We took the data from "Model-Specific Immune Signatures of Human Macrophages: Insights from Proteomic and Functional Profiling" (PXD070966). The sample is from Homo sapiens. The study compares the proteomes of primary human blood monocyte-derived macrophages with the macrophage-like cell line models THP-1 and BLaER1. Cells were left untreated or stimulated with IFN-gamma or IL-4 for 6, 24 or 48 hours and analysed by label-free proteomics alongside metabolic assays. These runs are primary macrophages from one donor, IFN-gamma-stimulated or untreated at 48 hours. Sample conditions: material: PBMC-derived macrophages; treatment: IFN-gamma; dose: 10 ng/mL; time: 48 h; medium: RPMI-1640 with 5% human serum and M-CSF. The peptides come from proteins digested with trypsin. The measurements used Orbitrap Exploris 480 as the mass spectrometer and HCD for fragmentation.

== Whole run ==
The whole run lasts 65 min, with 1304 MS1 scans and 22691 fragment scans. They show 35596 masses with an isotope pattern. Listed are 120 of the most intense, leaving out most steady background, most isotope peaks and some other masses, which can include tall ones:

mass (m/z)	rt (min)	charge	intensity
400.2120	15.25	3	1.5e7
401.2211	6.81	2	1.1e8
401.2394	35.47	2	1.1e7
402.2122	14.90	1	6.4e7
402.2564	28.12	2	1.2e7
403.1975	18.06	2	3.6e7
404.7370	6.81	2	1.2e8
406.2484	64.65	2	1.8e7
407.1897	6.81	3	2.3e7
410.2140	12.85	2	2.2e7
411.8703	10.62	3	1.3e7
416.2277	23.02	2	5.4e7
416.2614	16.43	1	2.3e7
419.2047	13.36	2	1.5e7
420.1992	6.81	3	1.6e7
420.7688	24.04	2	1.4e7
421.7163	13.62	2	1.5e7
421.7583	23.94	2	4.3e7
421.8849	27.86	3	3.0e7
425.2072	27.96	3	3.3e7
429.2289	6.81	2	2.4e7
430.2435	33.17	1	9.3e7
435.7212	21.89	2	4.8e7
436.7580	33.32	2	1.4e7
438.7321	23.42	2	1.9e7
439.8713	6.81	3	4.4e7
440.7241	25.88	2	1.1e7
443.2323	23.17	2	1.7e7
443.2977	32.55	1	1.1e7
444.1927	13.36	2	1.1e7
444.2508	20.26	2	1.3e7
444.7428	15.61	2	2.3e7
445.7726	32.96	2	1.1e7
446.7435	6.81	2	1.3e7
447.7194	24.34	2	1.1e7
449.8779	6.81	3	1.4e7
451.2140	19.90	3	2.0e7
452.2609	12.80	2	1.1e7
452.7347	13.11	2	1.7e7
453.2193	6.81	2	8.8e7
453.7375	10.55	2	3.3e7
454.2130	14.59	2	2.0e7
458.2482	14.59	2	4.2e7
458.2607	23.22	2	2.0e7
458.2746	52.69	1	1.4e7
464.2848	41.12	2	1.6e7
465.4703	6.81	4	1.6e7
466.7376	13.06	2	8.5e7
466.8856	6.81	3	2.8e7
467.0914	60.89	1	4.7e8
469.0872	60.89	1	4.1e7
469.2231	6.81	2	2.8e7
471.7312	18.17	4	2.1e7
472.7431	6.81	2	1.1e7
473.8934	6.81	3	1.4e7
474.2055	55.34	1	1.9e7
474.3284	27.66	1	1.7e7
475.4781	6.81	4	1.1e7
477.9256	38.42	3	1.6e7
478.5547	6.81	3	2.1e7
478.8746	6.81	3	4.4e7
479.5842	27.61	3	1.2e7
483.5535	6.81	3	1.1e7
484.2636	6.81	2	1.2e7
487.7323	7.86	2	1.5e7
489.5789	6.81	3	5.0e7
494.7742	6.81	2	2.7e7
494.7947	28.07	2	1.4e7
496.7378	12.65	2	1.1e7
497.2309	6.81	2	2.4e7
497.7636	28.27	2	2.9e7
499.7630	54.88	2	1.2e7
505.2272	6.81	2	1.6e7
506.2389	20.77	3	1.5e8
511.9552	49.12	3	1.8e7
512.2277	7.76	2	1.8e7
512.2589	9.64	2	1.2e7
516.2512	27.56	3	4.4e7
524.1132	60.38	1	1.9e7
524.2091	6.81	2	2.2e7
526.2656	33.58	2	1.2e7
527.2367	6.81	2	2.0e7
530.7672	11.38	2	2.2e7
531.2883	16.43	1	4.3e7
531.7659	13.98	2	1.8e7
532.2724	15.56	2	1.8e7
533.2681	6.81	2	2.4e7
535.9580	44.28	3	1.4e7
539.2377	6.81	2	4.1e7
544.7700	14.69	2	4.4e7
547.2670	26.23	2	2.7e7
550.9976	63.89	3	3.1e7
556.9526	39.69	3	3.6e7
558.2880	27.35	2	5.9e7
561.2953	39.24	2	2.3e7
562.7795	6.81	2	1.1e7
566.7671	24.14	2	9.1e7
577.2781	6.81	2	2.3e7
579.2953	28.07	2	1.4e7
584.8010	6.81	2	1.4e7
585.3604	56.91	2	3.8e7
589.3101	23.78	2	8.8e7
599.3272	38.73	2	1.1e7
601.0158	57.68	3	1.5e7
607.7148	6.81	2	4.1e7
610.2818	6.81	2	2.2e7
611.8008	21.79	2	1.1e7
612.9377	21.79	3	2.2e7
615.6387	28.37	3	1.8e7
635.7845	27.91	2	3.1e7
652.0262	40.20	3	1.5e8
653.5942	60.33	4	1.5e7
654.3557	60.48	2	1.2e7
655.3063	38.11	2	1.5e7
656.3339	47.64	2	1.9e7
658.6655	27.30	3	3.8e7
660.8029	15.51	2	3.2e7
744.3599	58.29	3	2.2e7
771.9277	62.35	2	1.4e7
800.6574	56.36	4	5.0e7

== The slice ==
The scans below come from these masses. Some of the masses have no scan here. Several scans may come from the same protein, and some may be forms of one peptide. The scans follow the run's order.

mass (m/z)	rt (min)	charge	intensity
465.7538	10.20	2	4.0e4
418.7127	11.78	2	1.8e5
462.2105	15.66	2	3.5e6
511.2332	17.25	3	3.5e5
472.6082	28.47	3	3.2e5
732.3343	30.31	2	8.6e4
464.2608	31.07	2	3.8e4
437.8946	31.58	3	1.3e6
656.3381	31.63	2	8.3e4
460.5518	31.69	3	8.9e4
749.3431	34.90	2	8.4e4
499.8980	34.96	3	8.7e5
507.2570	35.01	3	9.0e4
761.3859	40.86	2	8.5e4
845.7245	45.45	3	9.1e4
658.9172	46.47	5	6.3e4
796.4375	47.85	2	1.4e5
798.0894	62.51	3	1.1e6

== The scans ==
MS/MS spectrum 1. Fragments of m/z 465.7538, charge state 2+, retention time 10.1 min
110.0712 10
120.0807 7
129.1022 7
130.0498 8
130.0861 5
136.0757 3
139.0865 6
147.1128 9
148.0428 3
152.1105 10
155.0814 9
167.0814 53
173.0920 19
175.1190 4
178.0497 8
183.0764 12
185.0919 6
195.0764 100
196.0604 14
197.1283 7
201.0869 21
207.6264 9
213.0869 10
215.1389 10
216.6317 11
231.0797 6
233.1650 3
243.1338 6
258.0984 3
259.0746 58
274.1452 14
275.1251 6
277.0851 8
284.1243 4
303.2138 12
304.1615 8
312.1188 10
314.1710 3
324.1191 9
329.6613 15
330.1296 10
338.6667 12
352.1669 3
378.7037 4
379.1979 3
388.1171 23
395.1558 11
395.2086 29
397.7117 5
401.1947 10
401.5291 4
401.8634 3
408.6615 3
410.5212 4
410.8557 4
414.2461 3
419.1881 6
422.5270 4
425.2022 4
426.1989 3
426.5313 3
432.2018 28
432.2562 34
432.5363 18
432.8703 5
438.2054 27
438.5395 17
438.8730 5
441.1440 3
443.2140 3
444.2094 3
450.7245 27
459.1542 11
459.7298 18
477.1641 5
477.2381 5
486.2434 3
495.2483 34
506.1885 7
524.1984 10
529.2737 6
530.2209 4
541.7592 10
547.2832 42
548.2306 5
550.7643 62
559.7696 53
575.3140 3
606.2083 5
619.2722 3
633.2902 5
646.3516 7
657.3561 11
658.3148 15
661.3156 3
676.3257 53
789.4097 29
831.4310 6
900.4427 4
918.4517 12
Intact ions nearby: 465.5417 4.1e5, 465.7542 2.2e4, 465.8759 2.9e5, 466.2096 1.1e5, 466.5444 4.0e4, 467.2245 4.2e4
Annotated peaks: 175.12: y(1) +R, 303.21: y(2) +K, 432.26: y(3) +E, 831.43: y(7), 414.25: y(3)-18
Ranking:
1. VSSQPEKR: probable, 90%
Protein: StAR-related lipid transfer protein 9 (STARD9, Q9P2P6)
Probable co-eluting peptide: EM[Oxidation]EAELEDERK, 3+, precursor 465.54. Ions: 147.11: y(1), 277.09: b(2), 477.16: b(4), 547.28: y(4), 606.21: b(5), 676.33: y(5), 789.41: y(6), 918.45: y(7)

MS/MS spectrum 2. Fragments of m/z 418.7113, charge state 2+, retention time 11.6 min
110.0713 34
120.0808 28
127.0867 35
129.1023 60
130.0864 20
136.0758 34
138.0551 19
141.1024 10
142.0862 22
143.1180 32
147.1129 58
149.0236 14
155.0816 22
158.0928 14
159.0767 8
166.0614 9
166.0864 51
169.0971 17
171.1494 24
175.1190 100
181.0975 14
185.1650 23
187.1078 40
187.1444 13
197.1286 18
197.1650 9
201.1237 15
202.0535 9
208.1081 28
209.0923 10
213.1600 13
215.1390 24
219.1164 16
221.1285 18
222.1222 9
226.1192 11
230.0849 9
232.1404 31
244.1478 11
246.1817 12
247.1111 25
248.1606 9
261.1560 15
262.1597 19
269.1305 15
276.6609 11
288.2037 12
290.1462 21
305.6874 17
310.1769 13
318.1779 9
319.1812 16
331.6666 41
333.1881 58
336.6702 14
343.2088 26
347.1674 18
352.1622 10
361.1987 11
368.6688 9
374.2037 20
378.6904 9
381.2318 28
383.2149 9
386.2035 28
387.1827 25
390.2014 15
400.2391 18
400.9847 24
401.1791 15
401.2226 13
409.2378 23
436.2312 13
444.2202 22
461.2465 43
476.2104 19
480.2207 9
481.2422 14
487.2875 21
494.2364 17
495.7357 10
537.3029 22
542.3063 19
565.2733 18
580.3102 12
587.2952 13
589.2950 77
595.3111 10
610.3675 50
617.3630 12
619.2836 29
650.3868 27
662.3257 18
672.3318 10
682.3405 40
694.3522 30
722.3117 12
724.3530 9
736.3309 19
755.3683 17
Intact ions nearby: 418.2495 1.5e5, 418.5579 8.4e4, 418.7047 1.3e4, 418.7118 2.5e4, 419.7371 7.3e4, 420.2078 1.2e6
Annotated peaks: 147.11: y(1) +K, 310.18: y(2) +Y, 595.31: y(5) +ADV, 682.34: y(6) +S, 390.20: y(7)^2+ +P, 155.08: b(2) +GP, 129.10: y(1)-18, 130.09: y(1)-17, 127.09: a(2), 136.08: immonium Y
Ranking:
1. GPSADVYK: probable, 90%
Protein: Protein mono-ADP-ribosyltransferase PARP14 (PARP14, Q460N5)
Probable co-eluting peptide: TIHEVNVQGTR, 3+, precursor 418.56. Ions: 175.12: y(1), 215.14: b(2), 333.19: y(3), 461.25: y(4), 481.24: b(4), 580.31: b(5), 694.35: b(6)

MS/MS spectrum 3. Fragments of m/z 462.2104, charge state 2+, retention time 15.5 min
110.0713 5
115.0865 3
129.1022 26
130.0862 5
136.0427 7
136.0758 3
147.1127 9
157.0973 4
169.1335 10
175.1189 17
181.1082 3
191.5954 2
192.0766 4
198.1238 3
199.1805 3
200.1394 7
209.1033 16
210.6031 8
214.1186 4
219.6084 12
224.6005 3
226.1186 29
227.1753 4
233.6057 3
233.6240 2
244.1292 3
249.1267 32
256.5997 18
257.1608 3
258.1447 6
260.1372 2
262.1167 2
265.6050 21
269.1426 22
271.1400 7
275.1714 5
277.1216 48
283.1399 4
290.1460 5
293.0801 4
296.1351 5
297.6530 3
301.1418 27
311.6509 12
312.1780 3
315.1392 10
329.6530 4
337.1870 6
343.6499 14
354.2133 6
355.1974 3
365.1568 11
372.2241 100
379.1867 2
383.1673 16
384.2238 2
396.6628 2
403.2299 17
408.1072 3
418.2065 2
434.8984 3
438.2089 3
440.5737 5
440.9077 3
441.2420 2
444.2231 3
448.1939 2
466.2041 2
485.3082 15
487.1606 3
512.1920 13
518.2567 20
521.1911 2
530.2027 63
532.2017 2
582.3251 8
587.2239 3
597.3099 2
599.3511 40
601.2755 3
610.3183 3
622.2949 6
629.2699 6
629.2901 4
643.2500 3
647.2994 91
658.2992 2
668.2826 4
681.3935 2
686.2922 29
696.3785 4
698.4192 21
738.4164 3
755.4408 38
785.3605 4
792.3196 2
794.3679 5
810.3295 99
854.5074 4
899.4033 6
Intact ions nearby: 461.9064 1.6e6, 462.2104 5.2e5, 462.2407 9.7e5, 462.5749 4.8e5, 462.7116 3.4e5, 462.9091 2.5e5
Annotated peaks: 175.12: y(1) +R, 290.15: y(2) +D, 403.23: y(3) +L, 518.26: y(4) +D, 647.30: y(5) +E, 810.33: y(6) +M[Dioxidation], 277.12: b(2) +LM[Dioxidation], 521.19: b(4) +ED, 629.29: y(5)-18, 792.32: y(6)-18, 396.66: y(6)-18^2+, 249.13: a(2), 408.11: internal M[Dioxidation]ED
Ranking:
1. LM[Dioxidation]EDLDR: probable, 90%
Protein: Protein S100-A6 (S100A6, P06703)

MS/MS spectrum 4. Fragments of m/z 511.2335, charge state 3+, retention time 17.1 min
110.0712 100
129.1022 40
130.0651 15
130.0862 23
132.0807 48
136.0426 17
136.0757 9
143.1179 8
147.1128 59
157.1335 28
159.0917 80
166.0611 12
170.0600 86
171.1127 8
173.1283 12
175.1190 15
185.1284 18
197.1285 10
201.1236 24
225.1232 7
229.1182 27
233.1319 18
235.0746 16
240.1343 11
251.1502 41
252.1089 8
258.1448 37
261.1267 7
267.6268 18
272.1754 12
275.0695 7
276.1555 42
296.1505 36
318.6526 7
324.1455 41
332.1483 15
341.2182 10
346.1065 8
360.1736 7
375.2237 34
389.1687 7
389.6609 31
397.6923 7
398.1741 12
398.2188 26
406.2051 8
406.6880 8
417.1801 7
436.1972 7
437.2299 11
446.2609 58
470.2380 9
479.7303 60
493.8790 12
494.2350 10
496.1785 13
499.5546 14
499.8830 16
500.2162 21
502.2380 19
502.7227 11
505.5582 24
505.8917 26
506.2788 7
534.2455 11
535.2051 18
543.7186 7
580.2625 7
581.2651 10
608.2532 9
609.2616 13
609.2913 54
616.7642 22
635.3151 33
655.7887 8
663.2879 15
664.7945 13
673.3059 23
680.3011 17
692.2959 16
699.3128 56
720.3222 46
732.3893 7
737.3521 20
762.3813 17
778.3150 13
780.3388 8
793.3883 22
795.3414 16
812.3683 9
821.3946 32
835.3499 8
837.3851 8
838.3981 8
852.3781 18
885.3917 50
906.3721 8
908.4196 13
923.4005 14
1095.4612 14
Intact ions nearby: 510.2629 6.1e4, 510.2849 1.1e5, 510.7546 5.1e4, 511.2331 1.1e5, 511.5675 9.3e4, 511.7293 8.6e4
Annotated peaks: 147.11: y(1) +K, 276.16: y(2) +E, 375.22: y(3) +V, 446.26: y(4) +A, 609.29: y(5) +M[Dioxidation], 737.35: y(6) +Q, 852.38: y(7) +D, 1095.46: y(9) +NE, 616.76: y(10)^2+ +H, 673.31: y(11)^2+ +L, 437.23: b(3) +WLH, 795.34: b(6) +NED, 398.17: b(6)^2+, 923.40: b(7) +Q, 543.72: b(8)^2+ +M[Dioxidation], 129.10: y(1)-18, 130.09: y(1)-17, 258.14: y(2)-18, 720.32: y(6)-17, 360.17: y(6)-18^2+, 835.35: y(7)-17, 608.25: y(10)-17^2+, 664.79: y(11)-17^2+, 534.25: b(4)-17, 267.63: b(4)-17^2+, 663.29: b(5)-17, 332.15: b(5)-17^2+, 778.32: b(6)-17, 389.17: b(6)-18^2+, 389.66: b(6)-17^2+, 906.37: b(7)-17, 535.21: b(8)-17^2+, 272.18: a(2), 505.56: precursor-17^3+, 143.12: internal AV-28, 171.11: internal AV, 201.12: internal VE-28, 229.12: internal VE, 235.07: internal M[Dioxidation]A, 251.15: internal LH, 252.11: internal HN, 494.24: internal LHNE, 496.18: internal HNED, 110.07: immonium H, 159.09: immonium W, 505.89: precursor-17^3+ M+1
Ranking:
1. WLHNEDQM[Dioxidation]AVEK: probable, 90%
Protein: Transaldolase (TALDO1, P37837)

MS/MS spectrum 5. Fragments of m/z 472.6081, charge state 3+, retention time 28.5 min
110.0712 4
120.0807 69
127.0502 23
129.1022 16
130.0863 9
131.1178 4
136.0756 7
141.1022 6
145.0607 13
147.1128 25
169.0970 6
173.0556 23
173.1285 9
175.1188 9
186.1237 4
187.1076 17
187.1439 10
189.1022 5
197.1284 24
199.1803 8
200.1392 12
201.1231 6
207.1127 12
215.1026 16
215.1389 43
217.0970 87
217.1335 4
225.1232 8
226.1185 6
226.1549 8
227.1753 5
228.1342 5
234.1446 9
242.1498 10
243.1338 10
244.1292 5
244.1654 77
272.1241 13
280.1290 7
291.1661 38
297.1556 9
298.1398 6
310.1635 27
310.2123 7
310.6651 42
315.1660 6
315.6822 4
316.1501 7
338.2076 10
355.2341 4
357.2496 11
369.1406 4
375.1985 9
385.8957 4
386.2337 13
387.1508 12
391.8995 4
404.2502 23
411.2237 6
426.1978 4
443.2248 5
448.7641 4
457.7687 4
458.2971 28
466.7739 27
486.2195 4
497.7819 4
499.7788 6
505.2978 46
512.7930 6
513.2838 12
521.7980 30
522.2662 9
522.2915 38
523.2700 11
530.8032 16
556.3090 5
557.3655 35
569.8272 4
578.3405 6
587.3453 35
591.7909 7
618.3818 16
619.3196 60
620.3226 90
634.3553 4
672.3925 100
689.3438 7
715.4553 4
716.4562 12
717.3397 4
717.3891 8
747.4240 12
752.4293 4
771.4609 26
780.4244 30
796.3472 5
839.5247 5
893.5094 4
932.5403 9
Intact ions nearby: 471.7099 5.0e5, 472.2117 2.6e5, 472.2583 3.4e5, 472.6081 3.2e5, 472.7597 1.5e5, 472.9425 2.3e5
Annotated peaks: 147.11: y(1) +K, 234.14: y(2) +S, 291.17: y(3) +G, 404.25: y(4) +I, 505.30: y(5) +T, 618.38: y(6) +L, 747.42: y(7) +E, 932.54: y(8) +K[Carbamidomethyl], 466.77: y(8)^2+, 530.80: y(9)^2+ +Q, 587.35: y(10)^2+ +I, 391.90: y(10)^3+, 243.13: b(2) +EL, 129.10: y(1)-18, 130.09: y(1)-17, 457.77: y(8)-18^2+, 521.80: y(9)-18^2+, 522.29: y(9)-17^2+, 578.34: y(10)-18^2+, 225.12: b(2)-18, 338.21: b(3)-18, 780.42: b(6)-18, 893.51: b(7)-18, 497.78: b(8)-18^2+, 215.14: a(2), 355.23: internal LIQ, 443.22: internal QK[Carbamidomethyl]E, 556.31: internal IQK[Carbamidomethyl]E
Ranking:
1. ELIQK[Carbamidomethyl]ELTIGSK: probable, 90%
Protein: Protein S100-A6 (S100A6, P06703)

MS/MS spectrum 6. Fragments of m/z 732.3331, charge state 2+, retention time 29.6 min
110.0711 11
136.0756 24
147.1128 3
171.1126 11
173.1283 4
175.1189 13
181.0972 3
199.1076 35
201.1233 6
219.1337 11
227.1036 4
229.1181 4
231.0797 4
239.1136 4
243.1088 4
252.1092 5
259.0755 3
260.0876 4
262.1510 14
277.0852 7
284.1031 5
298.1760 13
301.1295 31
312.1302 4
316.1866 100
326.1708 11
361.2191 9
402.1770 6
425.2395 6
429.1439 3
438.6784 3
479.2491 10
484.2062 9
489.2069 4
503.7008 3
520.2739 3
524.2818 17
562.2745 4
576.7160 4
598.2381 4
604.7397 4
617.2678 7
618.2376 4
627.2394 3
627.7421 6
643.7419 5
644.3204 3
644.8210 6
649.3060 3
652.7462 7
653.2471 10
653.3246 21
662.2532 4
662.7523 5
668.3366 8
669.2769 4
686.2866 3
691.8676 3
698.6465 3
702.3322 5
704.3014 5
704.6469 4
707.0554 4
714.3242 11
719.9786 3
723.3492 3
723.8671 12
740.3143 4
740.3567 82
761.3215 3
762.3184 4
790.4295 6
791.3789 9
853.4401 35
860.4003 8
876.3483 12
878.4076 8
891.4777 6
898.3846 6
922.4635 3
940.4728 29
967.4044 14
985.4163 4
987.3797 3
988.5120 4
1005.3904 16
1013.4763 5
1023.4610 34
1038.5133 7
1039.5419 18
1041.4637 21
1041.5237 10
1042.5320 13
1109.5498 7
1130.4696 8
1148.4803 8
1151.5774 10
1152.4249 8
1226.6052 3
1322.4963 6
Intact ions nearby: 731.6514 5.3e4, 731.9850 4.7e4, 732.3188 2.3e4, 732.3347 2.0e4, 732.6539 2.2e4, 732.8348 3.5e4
Annotated peaks: no assignments
Ranking: none found

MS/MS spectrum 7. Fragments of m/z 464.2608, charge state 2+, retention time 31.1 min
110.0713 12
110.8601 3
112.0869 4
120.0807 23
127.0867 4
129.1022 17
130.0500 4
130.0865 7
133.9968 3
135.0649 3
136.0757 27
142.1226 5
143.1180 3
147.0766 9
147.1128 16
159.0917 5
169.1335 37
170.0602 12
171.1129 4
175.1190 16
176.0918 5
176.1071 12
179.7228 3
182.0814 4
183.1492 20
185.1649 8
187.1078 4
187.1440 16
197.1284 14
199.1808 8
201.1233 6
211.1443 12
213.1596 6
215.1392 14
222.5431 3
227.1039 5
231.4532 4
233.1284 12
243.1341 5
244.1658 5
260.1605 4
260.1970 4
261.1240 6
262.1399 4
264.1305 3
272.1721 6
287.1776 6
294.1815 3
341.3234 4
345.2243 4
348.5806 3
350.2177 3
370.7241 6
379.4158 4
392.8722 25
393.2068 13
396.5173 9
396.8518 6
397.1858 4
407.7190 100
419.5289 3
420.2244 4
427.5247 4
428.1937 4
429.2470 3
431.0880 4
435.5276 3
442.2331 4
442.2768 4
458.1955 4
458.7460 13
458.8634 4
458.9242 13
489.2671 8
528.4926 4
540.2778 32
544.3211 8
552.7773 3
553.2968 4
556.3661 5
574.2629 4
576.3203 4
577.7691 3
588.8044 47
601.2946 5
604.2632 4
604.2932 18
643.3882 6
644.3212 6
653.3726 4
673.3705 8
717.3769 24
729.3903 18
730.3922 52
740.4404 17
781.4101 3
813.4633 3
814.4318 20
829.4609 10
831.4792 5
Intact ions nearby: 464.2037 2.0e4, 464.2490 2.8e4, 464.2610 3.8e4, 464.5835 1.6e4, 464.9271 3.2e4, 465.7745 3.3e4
Annotated peaks: 147.11: y(1) +K, 262.14: y(2) +D, 489.27: y(5) +GGL, 604.29: y(6) +D, 717.38: y(7) +L, 814.43: y(8) +P, 407.72: y(8)^2+, 211.14: b(2) +LP, 553.30: b(6), 781.41: b(8) +LD, 129.10: y(1)-18, 130.09: y(1)-17, 183.15: a(2)
Ranking:
1. LPLDGGLDK: secure, 99%
Protein: Protein mono-ADP-ribosyltransferase PARP14 (PARP14, Q460N5)

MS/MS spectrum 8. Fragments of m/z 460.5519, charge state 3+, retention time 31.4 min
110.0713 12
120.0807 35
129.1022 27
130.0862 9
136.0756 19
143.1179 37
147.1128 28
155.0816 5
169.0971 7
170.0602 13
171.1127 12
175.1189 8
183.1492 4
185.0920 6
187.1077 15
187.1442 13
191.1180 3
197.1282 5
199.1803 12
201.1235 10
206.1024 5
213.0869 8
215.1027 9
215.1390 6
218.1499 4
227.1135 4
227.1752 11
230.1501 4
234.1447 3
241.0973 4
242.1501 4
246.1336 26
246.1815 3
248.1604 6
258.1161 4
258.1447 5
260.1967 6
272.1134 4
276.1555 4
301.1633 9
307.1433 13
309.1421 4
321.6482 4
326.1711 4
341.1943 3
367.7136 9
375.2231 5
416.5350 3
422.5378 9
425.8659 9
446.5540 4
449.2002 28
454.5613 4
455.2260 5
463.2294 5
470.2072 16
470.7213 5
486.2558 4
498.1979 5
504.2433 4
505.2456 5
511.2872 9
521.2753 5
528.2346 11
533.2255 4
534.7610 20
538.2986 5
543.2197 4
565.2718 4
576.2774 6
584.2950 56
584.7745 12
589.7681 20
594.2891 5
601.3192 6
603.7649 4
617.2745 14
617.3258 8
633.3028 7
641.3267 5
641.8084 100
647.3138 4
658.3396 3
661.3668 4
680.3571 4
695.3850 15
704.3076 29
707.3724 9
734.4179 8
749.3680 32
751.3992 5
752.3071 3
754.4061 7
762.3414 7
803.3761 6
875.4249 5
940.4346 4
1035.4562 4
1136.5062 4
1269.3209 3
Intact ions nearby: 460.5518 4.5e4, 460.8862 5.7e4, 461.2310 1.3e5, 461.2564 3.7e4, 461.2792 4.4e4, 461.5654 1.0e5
Annotated peaks: 147.11: y(1) +K, 307.14: y(2) +C[Carbamidomethyl], 470.21: y(3) +Y, 617.27: y(4) +F, 309.14: y(4)^2+, 704.31: y(5) +S, 803.38: y(6) +V, 940.43: y(7) +H, 470.72: y(7)^2+, 528.23: y(8)^2+ +D, 584.77: y(9)^2+ +I, 633.30: y(10)^2+ +P, 422.54: y(10)^3+, 129.10: y(1)-18, 130.09: y(1)-17, 326.17: internal PID, 463.23: internal PIDH, 110.07: immonium H, 120.08: immonium F, 136.08: immonium Y
Ranking:
1. NPIDHVSFYC[Carbamidomethyl]K: secure, 99%
Protein: Deoxynucleoside triphosphate triphosphohydrolase SAMHD1 (SAMHD1, Q9Y3Z3)

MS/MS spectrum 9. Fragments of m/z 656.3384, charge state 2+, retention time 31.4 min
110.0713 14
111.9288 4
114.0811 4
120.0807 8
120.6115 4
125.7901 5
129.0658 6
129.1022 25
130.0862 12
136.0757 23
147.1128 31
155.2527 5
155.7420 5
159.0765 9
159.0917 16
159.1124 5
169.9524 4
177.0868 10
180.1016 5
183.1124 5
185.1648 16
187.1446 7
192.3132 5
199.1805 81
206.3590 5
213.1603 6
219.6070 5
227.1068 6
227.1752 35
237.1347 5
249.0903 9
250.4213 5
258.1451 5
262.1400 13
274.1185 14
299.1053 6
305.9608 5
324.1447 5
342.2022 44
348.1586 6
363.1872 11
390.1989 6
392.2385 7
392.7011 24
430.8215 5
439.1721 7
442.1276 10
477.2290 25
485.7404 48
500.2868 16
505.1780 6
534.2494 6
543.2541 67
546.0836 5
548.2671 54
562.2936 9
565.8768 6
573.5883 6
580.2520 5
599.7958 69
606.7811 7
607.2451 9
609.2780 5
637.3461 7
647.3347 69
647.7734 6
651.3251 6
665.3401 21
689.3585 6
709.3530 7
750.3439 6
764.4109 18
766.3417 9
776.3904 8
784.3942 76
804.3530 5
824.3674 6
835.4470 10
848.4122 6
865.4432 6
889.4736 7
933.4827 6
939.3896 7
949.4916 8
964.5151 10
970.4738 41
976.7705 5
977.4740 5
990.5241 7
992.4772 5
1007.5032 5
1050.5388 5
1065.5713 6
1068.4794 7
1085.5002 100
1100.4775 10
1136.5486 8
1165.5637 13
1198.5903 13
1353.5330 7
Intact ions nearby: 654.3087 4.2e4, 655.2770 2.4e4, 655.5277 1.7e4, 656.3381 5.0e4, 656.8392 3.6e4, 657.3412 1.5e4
Annotated peaks: 147.11: y(1) +K, 262.14: y(2) +D, 363.19: y(3) +T, 477.23: y(4) +N, 548.27: y(5) +A, 647.33: y(6) +V, 784.39: y(7) +H, 392.70: y(7)^2+, 970.47: y(8) +W, 485.74: y(8)^2+, 1085.50: y(9) +D, 543.25: y(9)^2+, 1198.59: y(10) +L, 599.80: y(10)^2+, 227.18: b(2) +IL, 342.20: b(3) +D, 665.34: b(5) +WH, 764.41: b(6) +V, 835.45: b(7) +A, 949.49: b(8) +N, 1050.54: b(9) +T, 1165.56: b(10) +D, 129.10: y(1)-18, 130.09: y(1)-17, 1068.48: y(9)-17, 534.25: y(9)-18^2+, 199.18: a(2), 637.35: a(5), 237.13: internal HV, 324.14: internal WH, 439.17: internal DWH, 110.07: immonium H, 159.09: immonium W
Ranking:
1. ILDWHVANTDK: secure, 99%
Protein: Transaldolase (TALDO1, P37837)

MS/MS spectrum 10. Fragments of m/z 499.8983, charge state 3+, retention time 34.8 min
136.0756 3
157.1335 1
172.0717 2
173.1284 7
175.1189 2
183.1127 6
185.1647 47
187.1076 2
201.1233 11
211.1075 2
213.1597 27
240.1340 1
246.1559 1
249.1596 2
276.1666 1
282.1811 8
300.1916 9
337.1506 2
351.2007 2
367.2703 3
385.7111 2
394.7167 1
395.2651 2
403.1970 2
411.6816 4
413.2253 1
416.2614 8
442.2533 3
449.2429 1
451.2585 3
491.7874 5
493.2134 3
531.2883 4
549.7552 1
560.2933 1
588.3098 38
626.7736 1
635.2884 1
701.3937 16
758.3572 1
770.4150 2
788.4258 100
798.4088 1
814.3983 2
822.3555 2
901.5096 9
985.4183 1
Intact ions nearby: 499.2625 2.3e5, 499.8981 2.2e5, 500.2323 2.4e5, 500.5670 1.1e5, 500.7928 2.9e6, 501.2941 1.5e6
Annotated peaks: 175.12: y(1) +R, 276.17: y(2) +T, 413.23: y(3) +H, 560.29: y(4) +F, 822.36: y(6) +DM[Oxidation], 411.68: y(6)^2+, 985.42: y(7) +Y, 493.21: y(7)^2+, 549.76: y(8)^2+ +L, 635.29: y(10)^2+ +GN, 758.36: y(6)-64, 626.77: y(10)-17^2+, 211.11: b(2)-18, 201.12: a(2), 136.08: immonium Y
Ranking:
1. EVGNLYDM[Oxidation]FHTR: probable, 90%
Protein: Deoxynucleoside triphosphate triphosphohydrolase SAMHD1 (SAMHD1, Q9Y3Z3)
Probable co-eluting peptide: VLSIGDGIAR, 2+, precursor 500.79. Ions: 213.16: b(2), 246.16: y(2), 300.19: b(3), 416.26: y(4), 531.29: y(5), 588.31: y(6), 701.39: y(7), 788.43: y(8), 901.51: y(9)

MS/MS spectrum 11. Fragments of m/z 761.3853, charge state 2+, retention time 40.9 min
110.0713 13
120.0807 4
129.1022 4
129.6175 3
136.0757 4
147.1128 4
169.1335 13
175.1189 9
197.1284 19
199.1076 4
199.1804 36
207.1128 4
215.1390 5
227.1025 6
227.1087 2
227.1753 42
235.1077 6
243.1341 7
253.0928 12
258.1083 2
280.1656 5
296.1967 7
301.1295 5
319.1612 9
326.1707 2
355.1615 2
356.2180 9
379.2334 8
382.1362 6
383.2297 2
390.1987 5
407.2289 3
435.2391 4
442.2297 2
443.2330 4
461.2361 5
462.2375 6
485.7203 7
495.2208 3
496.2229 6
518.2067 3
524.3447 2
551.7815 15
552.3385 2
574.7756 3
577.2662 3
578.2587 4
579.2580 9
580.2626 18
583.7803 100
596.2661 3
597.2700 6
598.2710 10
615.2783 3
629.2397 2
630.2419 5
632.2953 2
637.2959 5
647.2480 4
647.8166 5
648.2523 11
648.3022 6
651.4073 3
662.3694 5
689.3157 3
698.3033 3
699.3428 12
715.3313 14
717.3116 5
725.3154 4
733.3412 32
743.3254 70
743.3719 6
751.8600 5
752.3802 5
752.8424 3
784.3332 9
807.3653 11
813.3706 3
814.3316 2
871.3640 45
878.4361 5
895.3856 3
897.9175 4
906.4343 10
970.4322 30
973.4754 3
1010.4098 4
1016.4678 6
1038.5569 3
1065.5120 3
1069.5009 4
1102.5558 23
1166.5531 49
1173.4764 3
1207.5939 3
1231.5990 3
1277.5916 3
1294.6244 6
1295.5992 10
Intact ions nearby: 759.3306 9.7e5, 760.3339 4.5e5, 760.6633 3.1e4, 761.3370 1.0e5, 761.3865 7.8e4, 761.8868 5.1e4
Annotated peaks: 175.12: y(1) +R, 435.24: y(3) +M[Oxidation]L, 637.30: y(5) +SD, 784.33: y(6) +M[Oxidation], 871.36: y(7) +S, 970.43: y(8) +V, 485.72: y(8)^2+, 1069.50: y(9) +V, 1166.55: y(10) +P, 583.78: y(10)^2+, 1295.60: y(11) +E, 648.30: y(11)^2+, 227.18: b(2) +LL, 356.22: b(3) +E, 552.34: b(5) +PV, 651.41: b(6) +V, 807.37: y(7)-64, 906.43: y(8)-64, 1102.56: y(10)-64, 551.78: y(10)-64^2+, 574.78: y(10)-18^2+, 1231.60: y(11)-64, 1277.59: y(11)-18, 199.18: a(2), 524.34: a(5), 752.38: precursor-18^2+, 169.13: internal PV-28, 197.13: internal PV, 199.11: internal EP-28, 215.14: internal LE-28, 227.10: internal EP, 243.13: internal LE, 296.20: internal PVV, 326.17: internal EPV, 383.23: internal PVVS
Ranking:
1. LLEPVVSM[Oxidation]SDM[Oxidation]LR: secure, 99%
Protein: Vacuolar protein sorting-associated protein 4B (VPS4B, O75351)

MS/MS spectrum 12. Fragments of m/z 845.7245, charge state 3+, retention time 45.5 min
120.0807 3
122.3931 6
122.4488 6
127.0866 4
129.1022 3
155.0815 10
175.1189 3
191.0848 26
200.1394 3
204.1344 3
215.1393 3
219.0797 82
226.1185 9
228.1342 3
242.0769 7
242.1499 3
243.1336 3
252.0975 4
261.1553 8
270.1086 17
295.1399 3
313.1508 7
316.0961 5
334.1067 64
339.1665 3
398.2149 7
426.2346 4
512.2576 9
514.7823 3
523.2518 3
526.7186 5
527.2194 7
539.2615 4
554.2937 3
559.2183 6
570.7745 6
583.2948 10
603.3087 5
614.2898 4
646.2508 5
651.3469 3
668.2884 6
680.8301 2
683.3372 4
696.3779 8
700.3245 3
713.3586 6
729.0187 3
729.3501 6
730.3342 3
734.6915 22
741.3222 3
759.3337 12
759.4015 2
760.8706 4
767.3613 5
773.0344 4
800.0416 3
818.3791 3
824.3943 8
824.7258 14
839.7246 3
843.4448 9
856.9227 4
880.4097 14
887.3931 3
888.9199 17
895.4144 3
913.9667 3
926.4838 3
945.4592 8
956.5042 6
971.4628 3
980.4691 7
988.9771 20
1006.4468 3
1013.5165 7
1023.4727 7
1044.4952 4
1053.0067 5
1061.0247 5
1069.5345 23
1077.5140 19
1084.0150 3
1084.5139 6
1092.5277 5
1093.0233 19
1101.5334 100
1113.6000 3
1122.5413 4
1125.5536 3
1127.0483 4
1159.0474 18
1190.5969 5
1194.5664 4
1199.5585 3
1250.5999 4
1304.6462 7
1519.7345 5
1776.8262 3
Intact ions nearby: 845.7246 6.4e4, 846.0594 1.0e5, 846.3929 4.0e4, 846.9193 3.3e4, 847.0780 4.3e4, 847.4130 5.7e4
Annotated peaks: 261.16: y(2) +NK, 398.21: y(3) +H, 512.26: y(4) +N, 583.29: y(5) +A, 696.38: y(6) +L, 843.44: y(7) +F, 1077.51: y(9) +SM[Oxidation], 539.26: y(9)^2+, 1190.60: y(10) +L, 1304.65: y(11) +N, 1519.73: y(13) +SQ, 1776.83: y(15) +QE, 888.92: y(15)^2+, 945.46: y(16)^2+ +I, 988.98: y(17)^2+ +S, 1053.01: y(18)^2+ +Q, 1101.53: y(19)^2+ +P, 734.69: y(19)^3+, 1159.05: y(20)^2+ +D, 773.03: y(20)^3+, 1194.57: y(21)^2+ +A, 219.08: b(2) +M[Oxidation]A, 334.11: b(3) +D, 559.22: b(5) +PQ, 646.25: b(6) +S, 759.33: b(7) +I, 887.39: b(8) +Q, 129.10: y(1)-18, 926.48: y(8)-64, 1013.52: y(9)-64, 856.92: y(15)-64^2+, 880.41: y(15)-17^2+, 980.47: y(17)-17^2+, 1044.50: y(18)-17^2+, 1069.53: y(19)-64^2+, 1092.53: y(19)-18^2+, 1093.02: y(19)-17^2+, 1127.05: y(20)-64^2+, 155.08: b(2)-64, 270.11: b(3)-64, 316.10: b(3)-18, 741.32: b(7)-18, 191.08: a(2), 824.39: precursor-64^3+, 839.72: precursor-18^3+, 200.14: internal NL-28, 226.12: internal PQ, 228.13: internal NL, 242.15: internal IQ, 295.14: internal PQS-18, 313.15: internal PQS, 426.23: internal PQSI, 554.29: internal PQSIQ, 683.34: internal PQSIQE, 120.08: immonium F, 824.73: precursor-64^3+ M+1
Ranking:
1. M[Oxidation]ADPQSIQESQNLSM[Oxidation]FLANHNK: secure, 99%
Protein: Cytoplasmic FMR1-interacting protein 1 (CYFIP1, Q7L576)
Probable co-eluting peptide: ELAQQVQQVADDYGK, 2+, precursor 846.41. Ions: 204.13: y(2), 243.13: b(2), 668.29: y(6), 767.36: y(7), 895.41: y(8), 1023.47: y(9), 1122.54: y(10), 1250.60: y(11)

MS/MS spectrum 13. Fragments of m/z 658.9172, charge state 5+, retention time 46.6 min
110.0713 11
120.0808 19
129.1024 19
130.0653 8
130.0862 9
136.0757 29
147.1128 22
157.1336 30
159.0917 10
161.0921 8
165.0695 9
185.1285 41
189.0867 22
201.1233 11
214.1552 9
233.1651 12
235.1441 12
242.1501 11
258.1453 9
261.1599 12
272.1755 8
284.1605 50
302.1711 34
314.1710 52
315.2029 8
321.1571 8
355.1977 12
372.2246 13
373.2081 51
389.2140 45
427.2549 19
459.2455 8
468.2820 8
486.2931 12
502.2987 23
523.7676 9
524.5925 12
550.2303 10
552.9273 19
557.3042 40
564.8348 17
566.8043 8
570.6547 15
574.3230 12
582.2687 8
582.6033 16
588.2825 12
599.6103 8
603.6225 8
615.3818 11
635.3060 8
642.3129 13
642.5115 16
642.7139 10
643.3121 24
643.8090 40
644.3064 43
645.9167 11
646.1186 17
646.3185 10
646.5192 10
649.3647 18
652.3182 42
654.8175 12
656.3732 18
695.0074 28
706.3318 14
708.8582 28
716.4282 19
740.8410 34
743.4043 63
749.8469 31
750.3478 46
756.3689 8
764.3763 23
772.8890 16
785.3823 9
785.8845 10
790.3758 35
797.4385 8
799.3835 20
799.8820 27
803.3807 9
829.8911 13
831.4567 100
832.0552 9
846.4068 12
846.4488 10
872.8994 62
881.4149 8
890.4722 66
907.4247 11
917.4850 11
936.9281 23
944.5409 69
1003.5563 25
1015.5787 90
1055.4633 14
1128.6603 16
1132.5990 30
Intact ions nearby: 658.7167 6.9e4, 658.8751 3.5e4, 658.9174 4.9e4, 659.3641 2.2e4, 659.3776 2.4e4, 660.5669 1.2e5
Annotated peaks: 147.11: y(1) +K, 355.20: y(6)^2+, 846.45: y(7) +H, 917.49: y(8) +A, 459.25: y(8)^2+, 523.77: y(9)^2+ +E, 588.28: y(10)^2+ +E, 652.32: y(11)^2+ +Q, 708.86: y(12)^2+ +L, 772.89: y(13)^2+ +Q, 846.41: y(14)^2+ +M[Oxidation], 706.33: b(11)^2+, 749.85: b(12)^2+ +S, 799.38: b(13)^2+ +V, 872.90: b(14)^2+ +M[Oxidation], 582.27: b(14)^3+, 936.93: b(15)^2+ +Q, 129.10: y(1)-18, 130.09: y(1)-17, 643.31: y(11)-18^2+, 643.81: y(11)-17^2+, 764.38: y(13)-17^2+, 740.84: b(12)-18^2+, 790.38: b(13)-18^2+, 235.14: a(2), 110.07: immonium H, 120.08: immonium F, 136.08: immonium Y, 582.60: b(14)^3+ M+1, 644.31: y(11)-17^2+ M+1, 750.35: b(12)^2+ M+1, 799.88: b(13)^2+ M+1
Ranking:
1. VYAHIYHQHFDSVM[Oxidation]QLQEEAHLNTSFK as its M+2 isotope: probable, 90%
Protein: MOB kinase activator 1A (MOB1A, Q9H8S9)

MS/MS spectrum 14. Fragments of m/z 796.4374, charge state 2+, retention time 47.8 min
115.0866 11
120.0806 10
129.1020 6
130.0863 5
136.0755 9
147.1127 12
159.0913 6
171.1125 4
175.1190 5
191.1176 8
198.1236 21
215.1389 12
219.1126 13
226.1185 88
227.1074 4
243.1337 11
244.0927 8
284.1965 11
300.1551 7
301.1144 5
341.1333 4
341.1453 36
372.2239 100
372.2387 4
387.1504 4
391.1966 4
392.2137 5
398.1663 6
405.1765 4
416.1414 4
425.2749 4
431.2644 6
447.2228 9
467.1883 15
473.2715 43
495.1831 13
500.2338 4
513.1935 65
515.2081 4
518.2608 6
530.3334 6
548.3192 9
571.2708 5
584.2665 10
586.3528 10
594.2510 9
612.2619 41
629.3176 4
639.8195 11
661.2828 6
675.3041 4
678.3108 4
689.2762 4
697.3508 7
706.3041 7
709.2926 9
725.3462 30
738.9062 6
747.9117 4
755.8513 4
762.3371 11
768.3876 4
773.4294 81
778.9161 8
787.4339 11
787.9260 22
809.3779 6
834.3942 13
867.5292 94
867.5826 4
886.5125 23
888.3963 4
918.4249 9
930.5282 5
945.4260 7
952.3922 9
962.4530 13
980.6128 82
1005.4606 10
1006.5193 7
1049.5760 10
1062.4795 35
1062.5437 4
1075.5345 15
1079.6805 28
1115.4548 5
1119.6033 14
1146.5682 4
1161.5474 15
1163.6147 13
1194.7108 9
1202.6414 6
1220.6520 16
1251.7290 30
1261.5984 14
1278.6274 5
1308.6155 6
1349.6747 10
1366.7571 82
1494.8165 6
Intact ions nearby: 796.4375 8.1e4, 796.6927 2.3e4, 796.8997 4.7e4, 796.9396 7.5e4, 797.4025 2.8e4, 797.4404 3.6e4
Annotated peaks: 147.11: y(1) +K, 372.22: y(3) +PQ, 473.27: y(4) +T, 586.35: y(5) +I, 867.53: y(8) +APL, 980.61: y(9) +I, 1079.68: y(10) +V, 1194.71: y(11) +D, 1251.73: y(12) +G, 1366.76: y(13) +D, 1494.82: y(14) +Q, 747.91: y(14)^2+, 226.12: b(2) +PQ, 341.15: b(3) +D, 398.17: b(4) +G, 513.19: b(5) +D, 612.26: b(6) +V, 725.35: b(7) +I, 1006.52: b(10) +APL, 1119.60: b(11) +I, 1220.65: b(12) +T, 129.10: y(1)-18, 130.09: y(1)-17, 738.91: y(14)-18^2+, 495.18: b(5)-18, 594.25: b(6)-18, 1202.64: b(12)-18, 198.12: a(2), 584.27: a(6), 697.35: a(7), 787.43: precursor-18^2+, 787.93: precursor-17^2+, 215.14: internal IT, 244.09: internal QD, 284.20: internal VIA, 301.11: internal QDG, 387.15: internal DGDV, 416.14: internal QDGD, 425.27: internal PLIT
Ranking:
1. PQDGDVIAPLITPQK: secure, 99%
Protein: Deoxynucleoside triphosphate triphosphohydrolase SAMHD1 (SAMHD1, Q9Y3Z3)

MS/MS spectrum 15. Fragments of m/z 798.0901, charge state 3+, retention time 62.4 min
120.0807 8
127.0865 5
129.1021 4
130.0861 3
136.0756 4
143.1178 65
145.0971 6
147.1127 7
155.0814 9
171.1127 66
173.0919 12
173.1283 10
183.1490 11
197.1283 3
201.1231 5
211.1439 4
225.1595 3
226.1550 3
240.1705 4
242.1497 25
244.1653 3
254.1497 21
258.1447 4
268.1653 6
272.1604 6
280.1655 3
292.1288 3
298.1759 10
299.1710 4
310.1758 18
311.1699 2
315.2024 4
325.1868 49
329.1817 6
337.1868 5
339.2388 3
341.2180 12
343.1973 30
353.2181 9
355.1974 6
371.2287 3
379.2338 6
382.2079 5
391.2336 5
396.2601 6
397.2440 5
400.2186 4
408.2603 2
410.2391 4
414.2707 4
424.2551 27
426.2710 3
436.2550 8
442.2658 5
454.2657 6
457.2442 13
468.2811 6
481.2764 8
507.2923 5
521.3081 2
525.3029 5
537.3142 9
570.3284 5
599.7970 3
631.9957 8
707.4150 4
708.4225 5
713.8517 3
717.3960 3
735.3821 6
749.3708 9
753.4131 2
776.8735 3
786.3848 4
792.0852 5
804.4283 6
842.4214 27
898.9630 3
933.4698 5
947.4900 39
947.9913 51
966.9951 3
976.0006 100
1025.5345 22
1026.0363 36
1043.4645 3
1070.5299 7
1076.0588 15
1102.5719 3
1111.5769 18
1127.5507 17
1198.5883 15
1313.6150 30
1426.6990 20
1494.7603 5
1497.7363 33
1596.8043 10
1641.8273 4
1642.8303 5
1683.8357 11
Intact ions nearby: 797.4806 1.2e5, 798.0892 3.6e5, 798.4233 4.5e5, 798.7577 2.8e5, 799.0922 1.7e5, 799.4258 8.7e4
Annotated peaks: 147.11: y(1) +K, 310.18: y(2) +Y, 457.24: y(3) +F, 570.33: y(4) +L, 717.40: y(5) +F, 804.43: y(6) +S, 933.47: y(7) +E, 1070.53: y(8) +H, 1127.55: y(9) +G, 1198.59: y(10) +A, 599.80: y(10)^2+, 1313.62: y(11) +D, 1426.70: y(12) +I, 713.85: y(12)^2+, 1497.74: y(13) +A, 749.37: y(13)^2+, 1596.80: y(14) +V, 1683.84: y(15) +S, 842.42: y(15)^2+, 898.96: y(16)^2+ +I, 947.49: y(17)^2+ +P, 976.00: y(18)^2+ +G, 1025.53: y(19)^2+ +V, 1076.06: y(20)^2+ +T, 1111.58: y(21)^2+ +A, 171.11: b(2) +AV, 242.15: b(3) +A, 343.20: b(4) +T, 442.27: b(5) +V, 129.10: y(1)-18, 130.09: y(1)-17, 967.00: y(18)-18^2+, 1102.57: y(21)-18^2+, 325.19: b(4)-18, 424.26: b(5)-18, 481.28: b(6)-18, 143.12: a(2), 315.20: a(4), 414.27: a(5), 792.09: precursor-18^3+, 127.09: internal GP-28, 145.10: internal AT-28, 155.08: internal GP, 173.09: internal AT, 173.13: internal TV-28, 183.15: internal PI-28, 201.12: internal TV, 211.14: internal PI, 254.15: internal VGP, 258.14: internal TVG, 268.17: internal GPI, 272.16: internal VAT, 280.17: internal PIS-18, 298.18: internal PIS, 329.18: internal ATVG, 355.20: internal TVGP, 371.23: internal VATV, 397.24: internal PISV, 468.28: internal PISVA, 120.08: immonium F, 136.08: immonium Y, 947.99: y(17)^2+ M+1, 1026.04: y(19)^2+ M+1
Ranking:
1. AVATVGPISVAIDAGHESFLFYK: secure, 99%
Protein: Procathepsin L (CTSL, P07711)

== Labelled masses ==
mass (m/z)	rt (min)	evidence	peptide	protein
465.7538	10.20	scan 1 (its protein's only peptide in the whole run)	VSSQPEKR	STARD9 (rests on one peptide)
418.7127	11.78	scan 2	GPSADVYK	PARP14
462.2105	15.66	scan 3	LM[Dioxidation]EDLDR	S100A6
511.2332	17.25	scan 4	WLHNEDQM[Dioxidation]AVEK	TALDO1
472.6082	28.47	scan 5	ELIQK[Carbamidomethyl]ELTIGSK	S100A6
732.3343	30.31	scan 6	no label	-
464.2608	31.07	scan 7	LPLDGGLDK	PARP14
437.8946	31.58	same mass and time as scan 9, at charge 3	ILDWHVANTDK	TALDO1
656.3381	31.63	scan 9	ILDWHVANTDK	TALDO1
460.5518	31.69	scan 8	NPIDHVSFYC[Carbamidomethyl]K	SAMHD1
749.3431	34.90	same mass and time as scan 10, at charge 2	EVGNLYDM[Oxidation]FHTR	SAMHD1
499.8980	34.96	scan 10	EVGNLYDM[Oxidation]FHTR	SAMHD1
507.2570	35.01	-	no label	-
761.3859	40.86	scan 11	LLEPVVSM[Oxidation]SDM[Oxidation]LR	VPS4B
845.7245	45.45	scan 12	M[Oxidation]ADPQSIQESQNLSM[Oxidation]FLANHNK	CYFIP1
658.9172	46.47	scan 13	VYAHIYHQHFDSVM[Oxidation]QLQEEAHLNTSFK as its M+2 isotope	MOB1A
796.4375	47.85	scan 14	PQDGDVIAPLITPQK	SAMHD1
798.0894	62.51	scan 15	AVATVGPISVAIDAGHESFLFYK	CTSL

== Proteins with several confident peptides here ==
- Scans 2 and 7: 2 peptides of Protein mono-ADP-ribosyltransferase PARP14 (PARP14, Q460N5). These scans cover residues 128-136 and 512-519 of its 1801 residues.
- Scans 3 and 5: 2 peptides of Protein S100-A6 (S100A6, P06703). These scans cover residues 36-47 and 56-62 of its 90 residues.
- Scans 4 and 9: 2 peptides of Transaldolase (TALDO1, P37837). These scans cover residues 193-203 and 296-307 of its 337 residues.
- Scans 8, 10 and 14: 3 peptides of Deoxynucleoside triphosphate triphosphohydrolase SAMHD1 (SAMHD1, Q9Y3Z3). These scans cover residues 355-366, 513-523 and 581-595 of its 626 residues.